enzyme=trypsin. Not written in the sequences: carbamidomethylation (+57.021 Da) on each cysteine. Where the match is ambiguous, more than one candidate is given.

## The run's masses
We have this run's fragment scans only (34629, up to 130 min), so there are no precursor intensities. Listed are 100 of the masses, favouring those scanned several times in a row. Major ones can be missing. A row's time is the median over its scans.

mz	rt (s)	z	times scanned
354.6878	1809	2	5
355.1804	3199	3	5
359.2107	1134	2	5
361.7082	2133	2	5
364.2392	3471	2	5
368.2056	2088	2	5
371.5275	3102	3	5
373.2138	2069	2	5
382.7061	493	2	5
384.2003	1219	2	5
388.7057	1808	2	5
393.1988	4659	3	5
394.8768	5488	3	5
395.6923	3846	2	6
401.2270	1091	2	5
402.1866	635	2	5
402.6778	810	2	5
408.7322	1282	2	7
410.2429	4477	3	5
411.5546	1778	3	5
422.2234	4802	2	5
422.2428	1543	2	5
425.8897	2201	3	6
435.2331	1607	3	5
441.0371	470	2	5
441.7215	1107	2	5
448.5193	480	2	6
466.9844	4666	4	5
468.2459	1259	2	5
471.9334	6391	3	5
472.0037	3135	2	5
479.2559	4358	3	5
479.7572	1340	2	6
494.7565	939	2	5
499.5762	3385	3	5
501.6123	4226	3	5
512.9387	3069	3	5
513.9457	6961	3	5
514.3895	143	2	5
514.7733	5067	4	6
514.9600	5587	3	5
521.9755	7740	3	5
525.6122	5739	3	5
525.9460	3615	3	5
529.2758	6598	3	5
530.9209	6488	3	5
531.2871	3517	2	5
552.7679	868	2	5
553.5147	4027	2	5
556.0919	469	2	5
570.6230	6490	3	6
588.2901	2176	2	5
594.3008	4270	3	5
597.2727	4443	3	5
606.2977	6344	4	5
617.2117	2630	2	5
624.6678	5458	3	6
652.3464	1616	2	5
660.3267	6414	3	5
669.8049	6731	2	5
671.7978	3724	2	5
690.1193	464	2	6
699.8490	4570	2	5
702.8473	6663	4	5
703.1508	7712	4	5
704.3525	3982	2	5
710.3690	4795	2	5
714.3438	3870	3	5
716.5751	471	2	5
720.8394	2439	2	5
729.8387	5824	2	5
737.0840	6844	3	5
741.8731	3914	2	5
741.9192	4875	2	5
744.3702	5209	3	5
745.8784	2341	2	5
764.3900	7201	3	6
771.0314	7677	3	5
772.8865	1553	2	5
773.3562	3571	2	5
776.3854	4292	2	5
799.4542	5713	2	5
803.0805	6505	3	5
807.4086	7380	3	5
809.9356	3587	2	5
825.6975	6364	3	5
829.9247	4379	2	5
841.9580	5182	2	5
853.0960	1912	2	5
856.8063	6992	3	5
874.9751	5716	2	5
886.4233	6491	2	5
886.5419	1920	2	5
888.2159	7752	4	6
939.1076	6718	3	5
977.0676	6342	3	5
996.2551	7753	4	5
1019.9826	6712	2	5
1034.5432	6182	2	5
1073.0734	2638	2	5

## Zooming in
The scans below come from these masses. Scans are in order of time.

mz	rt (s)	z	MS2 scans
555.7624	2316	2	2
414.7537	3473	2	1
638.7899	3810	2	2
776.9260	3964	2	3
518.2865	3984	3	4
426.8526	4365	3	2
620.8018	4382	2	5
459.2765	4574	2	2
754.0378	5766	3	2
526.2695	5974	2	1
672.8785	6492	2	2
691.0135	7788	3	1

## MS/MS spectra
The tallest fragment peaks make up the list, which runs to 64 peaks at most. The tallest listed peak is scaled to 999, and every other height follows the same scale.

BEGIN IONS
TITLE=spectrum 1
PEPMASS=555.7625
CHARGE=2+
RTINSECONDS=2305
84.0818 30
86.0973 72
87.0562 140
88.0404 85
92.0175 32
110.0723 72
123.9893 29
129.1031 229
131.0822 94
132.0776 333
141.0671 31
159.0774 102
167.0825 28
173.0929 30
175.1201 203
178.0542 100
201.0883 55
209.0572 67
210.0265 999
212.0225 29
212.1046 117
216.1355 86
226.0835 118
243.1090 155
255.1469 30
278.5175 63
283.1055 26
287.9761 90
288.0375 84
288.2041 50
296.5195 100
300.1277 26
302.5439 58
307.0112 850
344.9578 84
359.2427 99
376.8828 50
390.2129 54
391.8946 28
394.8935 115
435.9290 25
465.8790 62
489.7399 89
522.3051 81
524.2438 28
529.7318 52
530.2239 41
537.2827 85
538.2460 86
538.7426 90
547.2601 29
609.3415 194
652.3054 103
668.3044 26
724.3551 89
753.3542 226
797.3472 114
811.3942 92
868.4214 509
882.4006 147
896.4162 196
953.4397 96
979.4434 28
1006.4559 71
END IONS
Fragment ions:
ion	m/z
y1	175.1201
y2	288.2041
y3	359.2427
y4	522.3051
y5	609.3415
y6	724.3551
y7	811.3942
y8	868.4214
b2	243.1090
b3	300.1277
y9-17	979.4434
y9-18^2+	489.7399
b2-17	226.0835
b3-17	283.1055
a1	87.0562
L/I immonium	86.0973
D immonium	88.0404
First choice: NQGSDSYALR
Confidence: 99%
Probable co-eluting peptide: ASAETDFSQR (2+), giving b2 159.0774, y3 390.2129, y4 537.2827, y5 652.3054, y6 753.3542, y7 882.4006, y8 953.4397

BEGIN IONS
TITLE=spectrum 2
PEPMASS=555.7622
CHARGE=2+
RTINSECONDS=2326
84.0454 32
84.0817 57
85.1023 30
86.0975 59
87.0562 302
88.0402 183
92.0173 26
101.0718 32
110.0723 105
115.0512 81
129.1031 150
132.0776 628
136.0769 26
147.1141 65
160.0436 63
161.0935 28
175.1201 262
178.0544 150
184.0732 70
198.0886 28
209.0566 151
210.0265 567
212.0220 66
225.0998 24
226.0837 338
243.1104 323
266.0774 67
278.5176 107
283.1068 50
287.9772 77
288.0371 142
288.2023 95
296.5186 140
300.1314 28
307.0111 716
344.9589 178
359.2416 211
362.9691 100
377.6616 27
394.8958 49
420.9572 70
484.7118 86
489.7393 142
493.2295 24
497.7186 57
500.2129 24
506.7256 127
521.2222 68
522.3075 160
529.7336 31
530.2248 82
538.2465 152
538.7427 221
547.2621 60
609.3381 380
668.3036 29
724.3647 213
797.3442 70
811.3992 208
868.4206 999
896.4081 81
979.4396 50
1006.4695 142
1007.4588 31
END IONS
The same precursor as scan 1 and at about the same time. Recurring here: scan 1's y1, y2, y3, y4, y5, y6, y7 and y8.
Fragment ions:
ion	m/z
y1	175.1201
y2	288.2023
y3	359.2416
y4	522.3075
y5	609.3381
y6	724.3647
y7	811.3992
y8	868.4206
b2	243.1104
b3	300.1314
y9-18^2+	489.7393
b2-18	225.0998
b2-17	226.0837
b3-17	283.1068
a1	87.0562
Q-17 immonium	84.0454
L/I immonium	86.0975
D immonium	88.0402
Q immonium	101.0718
Y immonium	136.0769
First choice: NQGSDSYALR
Confidence: 99%

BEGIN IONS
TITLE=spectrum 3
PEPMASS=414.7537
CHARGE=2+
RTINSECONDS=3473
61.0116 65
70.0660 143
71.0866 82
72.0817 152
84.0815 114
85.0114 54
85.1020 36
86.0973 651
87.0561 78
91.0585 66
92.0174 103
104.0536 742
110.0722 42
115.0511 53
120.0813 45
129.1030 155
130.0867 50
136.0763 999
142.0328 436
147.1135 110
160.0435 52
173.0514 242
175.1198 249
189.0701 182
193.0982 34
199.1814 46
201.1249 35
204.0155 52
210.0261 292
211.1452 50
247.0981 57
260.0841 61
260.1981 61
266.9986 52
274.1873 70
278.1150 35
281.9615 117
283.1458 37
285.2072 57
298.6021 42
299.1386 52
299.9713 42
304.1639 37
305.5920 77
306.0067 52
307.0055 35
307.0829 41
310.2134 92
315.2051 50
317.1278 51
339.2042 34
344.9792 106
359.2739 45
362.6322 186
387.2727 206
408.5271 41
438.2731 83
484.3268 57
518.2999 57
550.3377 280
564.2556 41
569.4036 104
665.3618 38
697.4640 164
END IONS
Fragment ions:
ion	m/z
y1	147.1135
y2	260.1981
y5	569.4036
y5^2+	285.2072
y7	697.4640
b2	189.0701
y1-18	129.1030
y1-17	130.0867
int PIV	310.2134
int GAPI	339.2042
P immonium	70.0660
V immonium	72.0817
K-17 immonium	84.0815
L/I immonium	86.0973
M immonium	104.0536
First choice: MGAPIVIK
Confidence: 99%

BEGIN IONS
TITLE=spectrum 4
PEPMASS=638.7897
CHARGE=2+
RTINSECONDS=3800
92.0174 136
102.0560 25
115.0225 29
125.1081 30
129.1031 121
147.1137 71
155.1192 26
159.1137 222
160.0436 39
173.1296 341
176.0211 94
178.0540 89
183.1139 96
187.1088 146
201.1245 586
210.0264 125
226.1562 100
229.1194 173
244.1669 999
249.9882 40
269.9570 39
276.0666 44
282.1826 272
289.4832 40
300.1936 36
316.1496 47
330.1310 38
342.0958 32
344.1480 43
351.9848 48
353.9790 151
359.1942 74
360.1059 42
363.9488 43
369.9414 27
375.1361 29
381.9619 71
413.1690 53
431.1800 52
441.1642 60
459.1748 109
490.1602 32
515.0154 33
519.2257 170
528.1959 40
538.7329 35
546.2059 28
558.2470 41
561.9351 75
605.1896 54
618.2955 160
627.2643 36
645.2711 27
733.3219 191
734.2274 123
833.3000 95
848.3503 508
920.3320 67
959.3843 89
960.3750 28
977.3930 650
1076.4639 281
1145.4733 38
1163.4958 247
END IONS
Fragment ions:
ion	m/z
y1	147.1137
y2	244.1669
y3	359.1942
y4	519.2257
y5	618.2955
y6	733.3219
y7	848.3503
y8	977.3930
y9	1076.4639
y9^2+	538.7329
y10	1163.4958
b2	201.1245
b3	300.1936
y1-18	129.1031
y2-18	226.1562
y8-18	959.3843
y8-17	960.3750
b2-18	183.1139
b3-18	282.1826
a2	173.1296
int SV-28	159.1137
int SV	187.1088
int VE	229.1194
int CD	276.0666
int SVE	316.1496
int DDV	330.1310
int EDD-18	342.0958
int VED	344.1480
int EDD	360.1059
int DVC	375.1361
int SVED	431.1800
int VEDD	459.1748
int DDVC	490.1602
E immonium	102.0560
First choice: LSVEDDVCDPK
Confidence: 99%

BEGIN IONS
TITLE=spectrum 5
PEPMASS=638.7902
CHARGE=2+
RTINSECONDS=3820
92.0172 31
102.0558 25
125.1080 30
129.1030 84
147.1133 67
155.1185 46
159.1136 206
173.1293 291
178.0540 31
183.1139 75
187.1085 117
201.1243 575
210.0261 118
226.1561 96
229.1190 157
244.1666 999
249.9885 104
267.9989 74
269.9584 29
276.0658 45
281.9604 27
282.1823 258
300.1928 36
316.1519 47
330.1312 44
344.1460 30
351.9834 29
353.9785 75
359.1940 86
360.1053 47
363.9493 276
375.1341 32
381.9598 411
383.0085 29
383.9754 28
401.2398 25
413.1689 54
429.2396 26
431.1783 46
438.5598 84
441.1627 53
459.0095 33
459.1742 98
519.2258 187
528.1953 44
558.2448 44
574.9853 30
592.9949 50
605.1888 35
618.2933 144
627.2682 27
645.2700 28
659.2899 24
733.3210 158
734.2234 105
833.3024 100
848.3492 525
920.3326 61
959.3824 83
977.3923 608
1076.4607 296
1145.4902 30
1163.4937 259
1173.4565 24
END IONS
Same precursor as scan 4 and at about the same time. The peaks in common include that scan's y3, y4, y5, y6, y7, y8, y9 and y10.
Fragment ions:
ion	m/z
y1	147.1133
y2	244.1666
y3	359.1940
y4	519.2258
y5	618.2933
y6	733.3210
y7	848.3492
y8	977.3923
y9	1076.4607
y10	1163.4937
b2	201.1243
b3	300.1928
b4	429.2396
b6	659.2899
y1-18	129.1030
y2-18	226.1561
y8-18	959.3824
y10-18	1145.4902
b2-18	183.1139
b3-18	282.1823
a2	173.1293
a4	401.2398
int SV-28	159.1136
int SV	187.1085
int VE	229.1190
int CD	276.0658
int SVE	316.1519
int DDV	330.1312
int VED	344.1460
int EDD	360.1053
int DVC	375.1341
int SVED	431.1783
int VEDD	459.1742
E immonium	102.0558
First choice: LSVEDDVCDPK
Confidence: 99%

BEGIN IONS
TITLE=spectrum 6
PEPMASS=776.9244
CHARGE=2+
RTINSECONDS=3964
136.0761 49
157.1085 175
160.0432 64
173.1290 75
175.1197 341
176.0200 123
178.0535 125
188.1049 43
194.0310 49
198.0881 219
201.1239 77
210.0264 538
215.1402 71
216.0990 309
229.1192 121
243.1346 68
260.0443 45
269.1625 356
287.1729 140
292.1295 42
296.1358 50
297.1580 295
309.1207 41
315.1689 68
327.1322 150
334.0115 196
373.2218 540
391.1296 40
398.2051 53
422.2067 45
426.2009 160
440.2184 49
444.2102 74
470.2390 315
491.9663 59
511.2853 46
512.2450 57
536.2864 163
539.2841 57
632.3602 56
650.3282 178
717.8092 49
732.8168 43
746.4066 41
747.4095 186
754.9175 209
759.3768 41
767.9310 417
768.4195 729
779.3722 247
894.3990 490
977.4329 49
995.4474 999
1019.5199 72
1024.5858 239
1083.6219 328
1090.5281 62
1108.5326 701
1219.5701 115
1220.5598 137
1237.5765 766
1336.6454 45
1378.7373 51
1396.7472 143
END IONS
Fragment ions:
ion	m/z
y1	175.1197
y10	1083.6219
y13	1396.7472
b4	470.2390
b9	1024.5858
b13	1378.7373
y1-18	157.1085
y5-17	512.2450
b7-17^2+	398.2051
p-18^2+	767.9310
p-17^2+	768.4195
First choice: RPTDTQIVIPAGER
Confidence: 90%

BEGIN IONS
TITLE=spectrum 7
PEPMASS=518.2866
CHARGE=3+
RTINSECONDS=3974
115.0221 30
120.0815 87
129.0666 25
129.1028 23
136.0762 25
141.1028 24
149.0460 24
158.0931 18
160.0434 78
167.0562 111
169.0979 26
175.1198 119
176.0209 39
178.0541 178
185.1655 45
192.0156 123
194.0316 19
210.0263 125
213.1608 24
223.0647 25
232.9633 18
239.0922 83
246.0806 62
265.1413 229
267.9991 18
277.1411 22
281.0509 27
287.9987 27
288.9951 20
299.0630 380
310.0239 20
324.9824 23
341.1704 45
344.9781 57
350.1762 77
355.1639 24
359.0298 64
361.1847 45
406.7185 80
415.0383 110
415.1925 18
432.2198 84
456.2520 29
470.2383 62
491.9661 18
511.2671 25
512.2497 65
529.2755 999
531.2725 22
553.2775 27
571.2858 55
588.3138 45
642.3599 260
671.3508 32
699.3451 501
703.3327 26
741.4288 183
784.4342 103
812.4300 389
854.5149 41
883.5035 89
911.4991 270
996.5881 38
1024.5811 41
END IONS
The same neutral mass as scan 6, in a different charge state and at about the same time. Recurring here: scan 6's b4, b9 and y1.
Fragment ions:
ion	m/z
y1	175.1198
y3	361.1847
y4	432.2198
y5	529.2755
y5^2+	265.1413
y6	642.3599
y7	741.4288
y8	854.5149
b4	470.2383
b5	571.2858
b6	699.3451
b6^2+	350.1762
b7	812.4300
b7^2+	406.7185
b8	911.4991
b8^2+	456.2520
b9	1024.5811
y1-17	158.0931
y4-17	415.1925
y5-18	511.2671
y5-17	512.2497
b5-18	553.2775
b5-18^2+	277.1411
b6-18^2+	341.1704
a6	671.3508
a7	784.4342
a8	883.5035
a9	996.5881
int AG	129.0666
int PA-28	141.1028
int PA	169.0979
int IV-28	185.1655
int IV	213.1608
int PAGE	355.1639
First choice: RPTDTQIVIPAGER
Confidence: 99%

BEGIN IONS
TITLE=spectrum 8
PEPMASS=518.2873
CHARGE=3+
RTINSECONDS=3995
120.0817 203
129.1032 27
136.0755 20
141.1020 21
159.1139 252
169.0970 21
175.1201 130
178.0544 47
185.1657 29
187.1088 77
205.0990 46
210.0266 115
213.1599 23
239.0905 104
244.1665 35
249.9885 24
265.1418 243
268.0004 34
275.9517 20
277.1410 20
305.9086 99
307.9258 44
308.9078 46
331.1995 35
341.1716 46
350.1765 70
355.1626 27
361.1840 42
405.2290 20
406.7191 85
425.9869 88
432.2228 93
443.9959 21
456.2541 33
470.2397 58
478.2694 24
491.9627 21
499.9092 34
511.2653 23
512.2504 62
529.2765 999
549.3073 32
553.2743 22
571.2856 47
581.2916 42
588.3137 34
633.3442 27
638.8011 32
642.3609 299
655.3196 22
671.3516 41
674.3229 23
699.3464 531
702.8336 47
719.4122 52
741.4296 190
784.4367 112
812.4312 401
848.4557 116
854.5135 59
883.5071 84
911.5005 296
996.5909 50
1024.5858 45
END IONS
The same precursor as scan 7 and at about the same time. Shared peaks include that scan's y1, y3, y4, y5, y5^2+, y6, y7 and y8.
Fragment ions:
ion	m/z
y1	175.1201
y3	361.1840
y4	432.2228
y5	529.2765
y5^2+	265.1418
y6	642.3609
y7	741.4296
y8	854.5135
b4	470.2397
b5	571.2856
b6	699.3464
b6^2+	350.1765
b7	812.4312
b7^2+	406.7191
b8	911.5005
b8^2+	456.2541
b9	1024.5858
y5-18	511.2653
y5-17	512.2504
b5-18	553.2743
b5-18^2+	277.1410
b6-18^2+	341.1716
a6	671.3516
a7	784.4367
a8	883.5071
a9	996.5909
int PA-28	141.1020
int PA	169.0970
int IV-28	185.1657
int IV	213.1599
int PAGE	355.1626
First choice: RPTDTQIVIPAGER
Confidence: 99%

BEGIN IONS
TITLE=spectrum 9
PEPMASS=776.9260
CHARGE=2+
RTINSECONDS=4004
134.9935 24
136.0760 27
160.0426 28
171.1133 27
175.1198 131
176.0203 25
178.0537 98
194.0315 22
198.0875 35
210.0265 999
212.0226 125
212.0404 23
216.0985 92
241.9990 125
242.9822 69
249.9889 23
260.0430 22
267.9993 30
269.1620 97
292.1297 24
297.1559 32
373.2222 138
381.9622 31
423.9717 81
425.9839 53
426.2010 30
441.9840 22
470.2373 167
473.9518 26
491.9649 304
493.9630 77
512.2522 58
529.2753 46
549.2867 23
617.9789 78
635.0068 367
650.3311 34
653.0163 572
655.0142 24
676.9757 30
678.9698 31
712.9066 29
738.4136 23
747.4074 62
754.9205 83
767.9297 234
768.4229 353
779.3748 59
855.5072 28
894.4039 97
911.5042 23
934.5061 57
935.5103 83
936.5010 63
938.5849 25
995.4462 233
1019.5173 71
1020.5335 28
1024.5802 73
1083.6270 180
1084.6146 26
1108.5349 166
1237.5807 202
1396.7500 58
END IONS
The same neutral mass as scan 7, at another charge. The peaks in common include scan 7's b4, b8, b9, y1 and y5.
Fragment ions:
ion	m/z
y1	175.1198
y5	529.2753
y10	1083.6270
y13	1396.7500
b4	470.2373
b8	911.5042
b9	1024.5802
y5-17	512.2522
p-18^2+	767.9297
p-17^2+	768.4229
First choice: RPTDTQIVIPAGER
Confidence: 90%

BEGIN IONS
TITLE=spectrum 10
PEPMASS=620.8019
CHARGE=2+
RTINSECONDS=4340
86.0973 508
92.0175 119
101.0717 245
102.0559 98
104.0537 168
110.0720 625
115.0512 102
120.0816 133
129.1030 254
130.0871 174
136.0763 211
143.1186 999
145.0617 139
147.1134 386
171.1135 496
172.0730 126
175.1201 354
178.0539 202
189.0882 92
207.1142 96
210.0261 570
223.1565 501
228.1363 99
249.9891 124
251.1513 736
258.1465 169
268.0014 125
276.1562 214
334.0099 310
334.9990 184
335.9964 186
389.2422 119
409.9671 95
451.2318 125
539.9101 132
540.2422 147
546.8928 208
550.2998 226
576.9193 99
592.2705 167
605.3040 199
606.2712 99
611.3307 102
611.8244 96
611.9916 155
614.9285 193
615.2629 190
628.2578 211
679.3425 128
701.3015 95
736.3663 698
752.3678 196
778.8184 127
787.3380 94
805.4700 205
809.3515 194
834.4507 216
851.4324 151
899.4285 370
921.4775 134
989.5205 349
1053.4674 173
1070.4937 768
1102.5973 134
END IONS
Fragment ions:
ion	m/z
y1	175.1201
y3	451.2318
y4	550.2998
y5	679.3425
y6	736.3663
y7	899.4285
y9	1070.4937
b2	171.1135
b3	228.1363
y9-17	1053.4674
a2	143.1186
E immonium	102.0559
F immonium	120.0816
Y immonium	136.0763
First choice: AVGNYGEVFER
Confidence: 99%

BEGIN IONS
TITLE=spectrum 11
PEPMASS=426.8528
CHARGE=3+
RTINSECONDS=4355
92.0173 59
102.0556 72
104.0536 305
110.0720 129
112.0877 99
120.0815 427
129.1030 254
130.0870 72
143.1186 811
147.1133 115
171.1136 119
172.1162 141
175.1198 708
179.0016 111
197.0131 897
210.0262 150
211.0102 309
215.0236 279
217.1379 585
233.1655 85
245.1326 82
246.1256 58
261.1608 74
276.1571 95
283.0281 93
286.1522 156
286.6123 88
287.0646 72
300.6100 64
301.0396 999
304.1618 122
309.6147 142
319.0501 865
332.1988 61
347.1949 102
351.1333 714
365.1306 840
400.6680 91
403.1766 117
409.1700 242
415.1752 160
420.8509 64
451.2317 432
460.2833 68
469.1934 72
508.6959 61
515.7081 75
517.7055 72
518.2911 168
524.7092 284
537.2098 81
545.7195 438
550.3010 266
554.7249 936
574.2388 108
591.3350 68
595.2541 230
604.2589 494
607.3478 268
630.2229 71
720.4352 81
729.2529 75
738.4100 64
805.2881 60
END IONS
Relative to scan 10, the neutral mass is about 37.95 Da heavier. The peaks in common include scan 10's b2, y1, y3 and y4.
Fragment ions:
ion	m/z
y1	175.1198
y2	304.1618
y3	451.2317
y4	550.3010
y7^2+	469.1934
y9^2+	554.7249
y10^2+	604.2589
y10^3+	403.1766
b2	171.1136
b7	729.2529
y2-18	286.1522
y8-17^2+	517.7055
y9-18^2+	545.7195
y10-18^2+	595.2541
a2	143.1186
p-18^3+	420.8509
E immonium	102.0556
R-17 immonium	112.0877
F immonium	120.0815
First choice: AVGNYGEVFER with a calcium ion in place of two protons (+37.947 Da) (unlocalised)
Confidence: 90%

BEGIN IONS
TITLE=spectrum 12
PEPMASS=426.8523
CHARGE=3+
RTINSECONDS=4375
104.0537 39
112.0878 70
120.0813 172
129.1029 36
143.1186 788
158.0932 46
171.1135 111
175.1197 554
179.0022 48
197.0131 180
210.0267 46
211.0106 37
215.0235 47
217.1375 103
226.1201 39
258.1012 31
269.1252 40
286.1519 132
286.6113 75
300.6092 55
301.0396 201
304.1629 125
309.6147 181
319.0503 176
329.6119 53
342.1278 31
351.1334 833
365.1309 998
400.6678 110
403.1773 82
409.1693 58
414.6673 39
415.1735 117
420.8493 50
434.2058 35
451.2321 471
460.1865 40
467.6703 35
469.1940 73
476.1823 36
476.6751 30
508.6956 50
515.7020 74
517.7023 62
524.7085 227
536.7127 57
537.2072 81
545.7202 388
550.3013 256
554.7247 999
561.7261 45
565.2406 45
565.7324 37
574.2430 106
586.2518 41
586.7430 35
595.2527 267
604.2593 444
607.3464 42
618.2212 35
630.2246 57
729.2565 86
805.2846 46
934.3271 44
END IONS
Same precursor as scan 11 and at about the same time. Recurring here: that scan's y1, y2, y3, y4, y7^2+, y9^2+, y10^2+ and y10^3+.
Fragment ions:
ion	m/z
y1	175.1197
y2	304.1629
y3	451.2321
y3^2+	226.1201
y4	550.3013
y7^2+	469.1940
y9^2+	554.7247
y10^2+	604.2593
y10^3+	403.1773
b2	171.1135
b7	729.2565
y1-17	158.0932
y2-18	286.1519
y3-17	434.2058
y7-18^2+	460.1865
y8-17^2+	517.7023
y9-18^2+	545.7202
y10-18^2+	595.2527
a2	143.1186
p-18^3+	420.8493
R-17 immonium	112.0878
F immonium	120.0813
First choice: AVGNYGEVFER + a calcium ion in place of two protons (+37.947 Da) (site open)
Confidence: 90%

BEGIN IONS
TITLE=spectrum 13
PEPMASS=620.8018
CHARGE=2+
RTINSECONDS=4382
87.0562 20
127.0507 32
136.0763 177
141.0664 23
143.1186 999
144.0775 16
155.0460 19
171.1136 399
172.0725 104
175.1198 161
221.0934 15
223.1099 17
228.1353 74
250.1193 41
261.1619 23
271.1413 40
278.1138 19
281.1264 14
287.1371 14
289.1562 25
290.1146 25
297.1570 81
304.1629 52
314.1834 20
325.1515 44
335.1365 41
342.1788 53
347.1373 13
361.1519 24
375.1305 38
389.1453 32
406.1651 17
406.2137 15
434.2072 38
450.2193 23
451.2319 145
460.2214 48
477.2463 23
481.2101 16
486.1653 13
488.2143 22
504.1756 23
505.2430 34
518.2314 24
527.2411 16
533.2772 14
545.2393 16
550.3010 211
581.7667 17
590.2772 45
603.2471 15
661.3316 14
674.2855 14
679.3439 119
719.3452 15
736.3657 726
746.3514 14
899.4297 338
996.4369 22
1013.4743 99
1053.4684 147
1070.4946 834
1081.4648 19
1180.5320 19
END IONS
The same precursor as scan 10. The peaks in common include that scan's b3, y1, y3, y4, y5, y6, y7 and y9.
Fragment ions:
ion	m/z
y1	175.1198
y2	304.1629
y3	451.2319
y4	550.3010
y5	679.3439
y6	736.3657
y7	899.4297
y7^2+	450.2193
y8	1013.4743
y9	1070.4946
b2	171.1136
b3	228.1353
b4	342.1788
b5	505.2430
y2-17	287.1371
y3-17	434.2072
y4-17	533.2772
y5-18	661.3316
y6-17	719.3452
y9-17	1053.4684
y9-17^2+	527.2411
b4-17	325.1515
b5-17	488.2143
b6-17	545.2393
b7-17	674.2855
a2	143.1186
a4	314.1834
a5	477.2463
int GN-28	144.0775
int GN	172.0725
int YG	221.0934
int NY-28	250.1193
int VGN	271.1413
int NY	278.1138
int GNY	335.1365
N immonium	87.0562
Y immonium	136.0763
First choice: AVGNYGEVFER
Confidence: 99%

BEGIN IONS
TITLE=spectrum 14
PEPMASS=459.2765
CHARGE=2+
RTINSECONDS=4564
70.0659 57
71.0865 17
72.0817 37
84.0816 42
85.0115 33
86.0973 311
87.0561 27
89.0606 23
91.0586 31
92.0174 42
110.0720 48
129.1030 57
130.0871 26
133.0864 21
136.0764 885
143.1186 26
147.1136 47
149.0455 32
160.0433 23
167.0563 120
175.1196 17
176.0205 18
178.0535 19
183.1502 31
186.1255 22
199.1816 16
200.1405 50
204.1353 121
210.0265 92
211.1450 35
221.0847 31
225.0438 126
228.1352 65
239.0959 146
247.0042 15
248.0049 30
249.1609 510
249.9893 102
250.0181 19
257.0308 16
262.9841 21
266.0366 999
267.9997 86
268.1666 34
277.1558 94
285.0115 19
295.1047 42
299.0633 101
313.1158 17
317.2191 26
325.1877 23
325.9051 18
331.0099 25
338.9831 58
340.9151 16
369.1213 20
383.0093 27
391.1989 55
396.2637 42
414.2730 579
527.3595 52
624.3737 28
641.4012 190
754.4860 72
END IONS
Fragment ions:
ion	m/z
y1	147.1136
y2	204.1353
y3	317.2191
y4	414.2730
y5	527.3595
y6	641.4012
y7	754.4860
b2	277.1558
b3	391.1989
y1-18	129.1030
y1-17	130.0871
y2-18	186.1255
y4-18	396.2637
y6-17	624.3737
a2	249.1609
int IP-28	183.1502
int LN-28	200.1405
int IP	211.1450
int LN	228.1352
int PLG	268.1666
int NIP	325.1877
P immonium	70.0659
K-17 immonium	84.0816
L/I immonium	86.0973
N immonium	87.0561
Y immonium	136.0764
First choice: YLNIPLGK
Confidence: 98%

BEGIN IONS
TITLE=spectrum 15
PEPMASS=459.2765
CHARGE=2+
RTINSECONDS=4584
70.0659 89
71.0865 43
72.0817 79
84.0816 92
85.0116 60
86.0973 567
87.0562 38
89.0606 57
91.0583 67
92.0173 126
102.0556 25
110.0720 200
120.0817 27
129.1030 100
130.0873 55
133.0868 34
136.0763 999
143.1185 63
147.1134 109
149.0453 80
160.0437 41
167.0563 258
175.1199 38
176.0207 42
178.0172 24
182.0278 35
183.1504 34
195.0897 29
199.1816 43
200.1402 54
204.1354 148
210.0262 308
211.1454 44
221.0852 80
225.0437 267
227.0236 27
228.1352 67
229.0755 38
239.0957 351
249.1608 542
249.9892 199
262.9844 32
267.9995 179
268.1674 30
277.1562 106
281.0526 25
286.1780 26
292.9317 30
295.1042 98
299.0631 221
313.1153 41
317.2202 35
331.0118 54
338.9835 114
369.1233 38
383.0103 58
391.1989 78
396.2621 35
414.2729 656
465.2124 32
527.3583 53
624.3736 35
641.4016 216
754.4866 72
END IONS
Same precursor as scan 14 and at about the same time. The peaks in common include scan 14's b3, y1, y2, y3, y4, y5, y6 and y7.
Fragment ions:
ion	m/z
y1	147.1134
y2	204.1354
y3	317.2202
y4	414.2729
y5	527.3583
y6	641.4016
y7	754.4866
b2	277.1562
b3	391.1989
y1-18	129.1030
y1-17	130.0873
y4-18	396.2621
y6-17	624.3736
a2	249.1608
int IP-28	183.1504
int LN-28	200.1402
int IP	211.1454
int LN	228.1352
int PLG	268.1674
P immonium	70.0659
K-17 immonium	84.0816
L/I immonium	86.0973
N immonium	87.0562
Y immonium	136.0763
First choice: YLNIPLGK
Confidence: 98%

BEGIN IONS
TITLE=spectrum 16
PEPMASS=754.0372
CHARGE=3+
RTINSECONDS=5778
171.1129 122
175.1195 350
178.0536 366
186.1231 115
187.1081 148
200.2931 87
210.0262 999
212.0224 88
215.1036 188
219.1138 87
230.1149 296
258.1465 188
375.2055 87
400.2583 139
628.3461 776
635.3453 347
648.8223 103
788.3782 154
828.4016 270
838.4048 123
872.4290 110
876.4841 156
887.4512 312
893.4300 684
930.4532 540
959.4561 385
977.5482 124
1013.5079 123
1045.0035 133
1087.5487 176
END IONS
Fragment ions:
ion	m/z
y1	175.1195
y5	628.3461
y7	872.4290
y8	959.4561
y9	1087.5487
y13^2+	788.3782
y16^2+	930.4532
y18^2+	1045.0035
b2	171.1129
First choice: GITQANVDEMLKSEDPEVQR via the M+1 peak
Confidence: 90%

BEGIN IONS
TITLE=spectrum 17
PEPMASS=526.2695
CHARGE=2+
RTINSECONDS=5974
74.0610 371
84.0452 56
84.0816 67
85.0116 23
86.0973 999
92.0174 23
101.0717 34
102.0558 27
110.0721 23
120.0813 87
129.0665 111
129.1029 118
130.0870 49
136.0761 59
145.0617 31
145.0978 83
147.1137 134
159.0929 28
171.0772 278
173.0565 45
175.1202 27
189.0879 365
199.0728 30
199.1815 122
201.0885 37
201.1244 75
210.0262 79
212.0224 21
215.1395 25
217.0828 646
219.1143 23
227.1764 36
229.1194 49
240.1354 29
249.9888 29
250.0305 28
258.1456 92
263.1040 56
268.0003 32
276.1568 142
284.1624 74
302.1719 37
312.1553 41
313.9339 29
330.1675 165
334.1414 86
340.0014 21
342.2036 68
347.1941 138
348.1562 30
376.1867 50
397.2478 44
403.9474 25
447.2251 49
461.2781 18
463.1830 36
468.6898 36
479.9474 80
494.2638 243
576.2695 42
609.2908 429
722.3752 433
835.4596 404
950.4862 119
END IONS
Fragment ions:
ion	m/z
y1	147.1137
y2	276.1568
y3	347.1941
y4	494.2638
y5	609.2908
y6	722.3752
y7	835.4596
y8	950.4862
b2	217.0828
b3	330.1675
y1-18	129.1029
y1-17	130.0870
y2-18	258.1456
b2-18	199.0728
b3-18	312.1553
a1	74.0610
a2	189.0879
a3	302.1719
int LL-28	199.1815
int AE	201.0885
int DL-28	201.1244
int FA	219.1143
int LL	227.1764
int DL	229.1194
int DF	263.1040
int DFA	334.1414
int DLL	342.2036
int FAE	348.1562
int LDF	376.1867
int LDFA	447.2251
int DFAE	463.1830
E-18 immonium	84.0452
K-17 immonium	84.0816
L/I immonium	86.0973
E immonium	102.0558
F immonium	120.0813
First choice: TDLLDFAEK
Confidence: 99%

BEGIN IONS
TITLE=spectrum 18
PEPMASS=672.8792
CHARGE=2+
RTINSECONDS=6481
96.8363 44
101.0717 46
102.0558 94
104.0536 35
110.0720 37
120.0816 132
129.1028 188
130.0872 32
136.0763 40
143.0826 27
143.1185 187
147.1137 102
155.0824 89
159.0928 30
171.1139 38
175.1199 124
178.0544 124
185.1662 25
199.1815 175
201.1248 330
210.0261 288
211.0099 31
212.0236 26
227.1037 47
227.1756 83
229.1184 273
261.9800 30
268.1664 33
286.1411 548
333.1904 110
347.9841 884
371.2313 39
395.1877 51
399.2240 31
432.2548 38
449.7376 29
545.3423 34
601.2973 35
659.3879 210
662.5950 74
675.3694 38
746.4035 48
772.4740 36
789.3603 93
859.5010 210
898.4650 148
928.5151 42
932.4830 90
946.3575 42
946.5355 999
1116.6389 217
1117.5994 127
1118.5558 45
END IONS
Fragment ions:
ion	m/z
y1	175.1199
y3	333.1904
y4	432.2548
y5	545.3423
y6	659.3879
y7	772.4740
y8	859.5010
y9	946.5355
y11	1116.6389
b2	229.1184
b3	286.1411
b4	399.2240
y9-18	928.5151
a2	201.1248
a4	371.2313
int LG-28	143.1185
int LG	171.1139
First choice: DLGISSINLVASR
Confidence: 99%

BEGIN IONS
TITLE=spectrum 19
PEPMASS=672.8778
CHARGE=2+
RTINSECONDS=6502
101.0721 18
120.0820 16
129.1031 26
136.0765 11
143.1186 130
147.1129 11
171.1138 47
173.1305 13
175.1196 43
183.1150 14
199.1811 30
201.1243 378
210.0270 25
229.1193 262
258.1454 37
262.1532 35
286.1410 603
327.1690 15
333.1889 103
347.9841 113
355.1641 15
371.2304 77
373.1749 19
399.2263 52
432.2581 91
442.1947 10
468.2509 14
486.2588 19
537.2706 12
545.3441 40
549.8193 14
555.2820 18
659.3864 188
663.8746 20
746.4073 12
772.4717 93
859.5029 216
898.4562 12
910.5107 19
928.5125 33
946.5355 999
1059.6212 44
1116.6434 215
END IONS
The same precursor as scan 18 and at about the same time. The peaks in common include scan 18's y3, y4, y5, y6, y7, y8, y9 and y11.
Fragment ions:
ion	m/z
y1	175.1196
y2	262.1532
y3	333.1889
y4	432.2581
y5	545.3441
y6	659.3864
y7	772.4717
y8	859.5029
y9	946.5355
y10	1059.6212
y11	1116.6434
b2	229.1193
b3	286.1410
b4	399.2263
b5	486.2588
y11-18^2+	549.8193
b5-18	468.2509
b6-18	555.2820
a2	201.1243
a3	258.1454
a4	371.2304
p-18^2+	663.8746
int LG-28	143.1186
int LG	171.1138
First choice: DLGISSINLVASR
Confidence: 99%

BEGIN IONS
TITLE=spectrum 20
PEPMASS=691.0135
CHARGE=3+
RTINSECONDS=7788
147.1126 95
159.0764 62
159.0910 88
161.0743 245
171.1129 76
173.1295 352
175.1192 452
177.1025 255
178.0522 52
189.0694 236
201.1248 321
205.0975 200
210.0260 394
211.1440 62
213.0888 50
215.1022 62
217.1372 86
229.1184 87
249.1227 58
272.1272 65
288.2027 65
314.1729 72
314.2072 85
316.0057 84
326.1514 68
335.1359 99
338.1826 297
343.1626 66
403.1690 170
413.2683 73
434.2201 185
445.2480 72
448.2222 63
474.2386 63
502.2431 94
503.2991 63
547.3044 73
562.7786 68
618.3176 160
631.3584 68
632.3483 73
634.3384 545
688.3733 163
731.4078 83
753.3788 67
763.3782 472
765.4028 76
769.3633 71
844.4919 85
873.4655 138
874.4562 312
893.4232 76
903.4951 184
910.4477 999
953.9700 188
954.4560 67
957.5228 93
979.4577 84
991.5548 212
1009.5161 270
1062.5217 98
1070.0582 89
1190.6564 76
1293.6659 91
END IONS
Fragment ions:
ion	m/z
y1	175.1192
y3	434.2201
y4	547.3044
y5	634.3384
y6	763.3782
y7	910.4477
y8	1009.5161
y11	1293.6659
b2	189.0694
b4	403.1690
b10	1062.5217
y7-17	893.4232
a2	161.0743
int VDV	314.1729
int YGN	335.1359
int IYGN	448.2222
First choice: GMVDVIYGNLVFESLMQR
Confidence: 99%
Probable co-eluting peptide: SIIMIGEIGGSAEEDAAQFLIDEAKR (4+), giving b2 201.1248, b3 314.2072, b4 445.2480, y5 618.3176, y6 731.4078, y7 844.4919, y8 991.5548, y10 1190.6564

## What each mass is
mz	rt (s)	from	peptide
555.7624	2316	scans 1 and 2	NQGSDSYALR
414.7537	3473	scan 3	MGAPIVIK
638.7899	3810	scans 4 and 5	LSVEDDVCDPK
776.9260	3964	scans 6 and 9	RPTDTQIVIPAGER
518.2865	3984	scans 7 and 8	RPTDTQIVIPAGER
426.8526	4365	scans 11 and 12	AVGNYGEVFER and a calcium ion in place of two protons (+37.947 Da), position not fixed by the fragments
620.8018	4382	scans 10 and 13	AVGNYGEVFER
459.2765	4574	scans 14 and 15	YLNIPLGK
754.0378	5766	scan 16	GITQANVDEMLKSEDPEVQR via the M+1 peak
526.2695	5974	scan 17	TDLLDFAEK
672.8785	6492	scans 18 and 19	DLGISSINLVASR
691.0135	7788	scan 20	GMVDVIYGNLVFESLMQR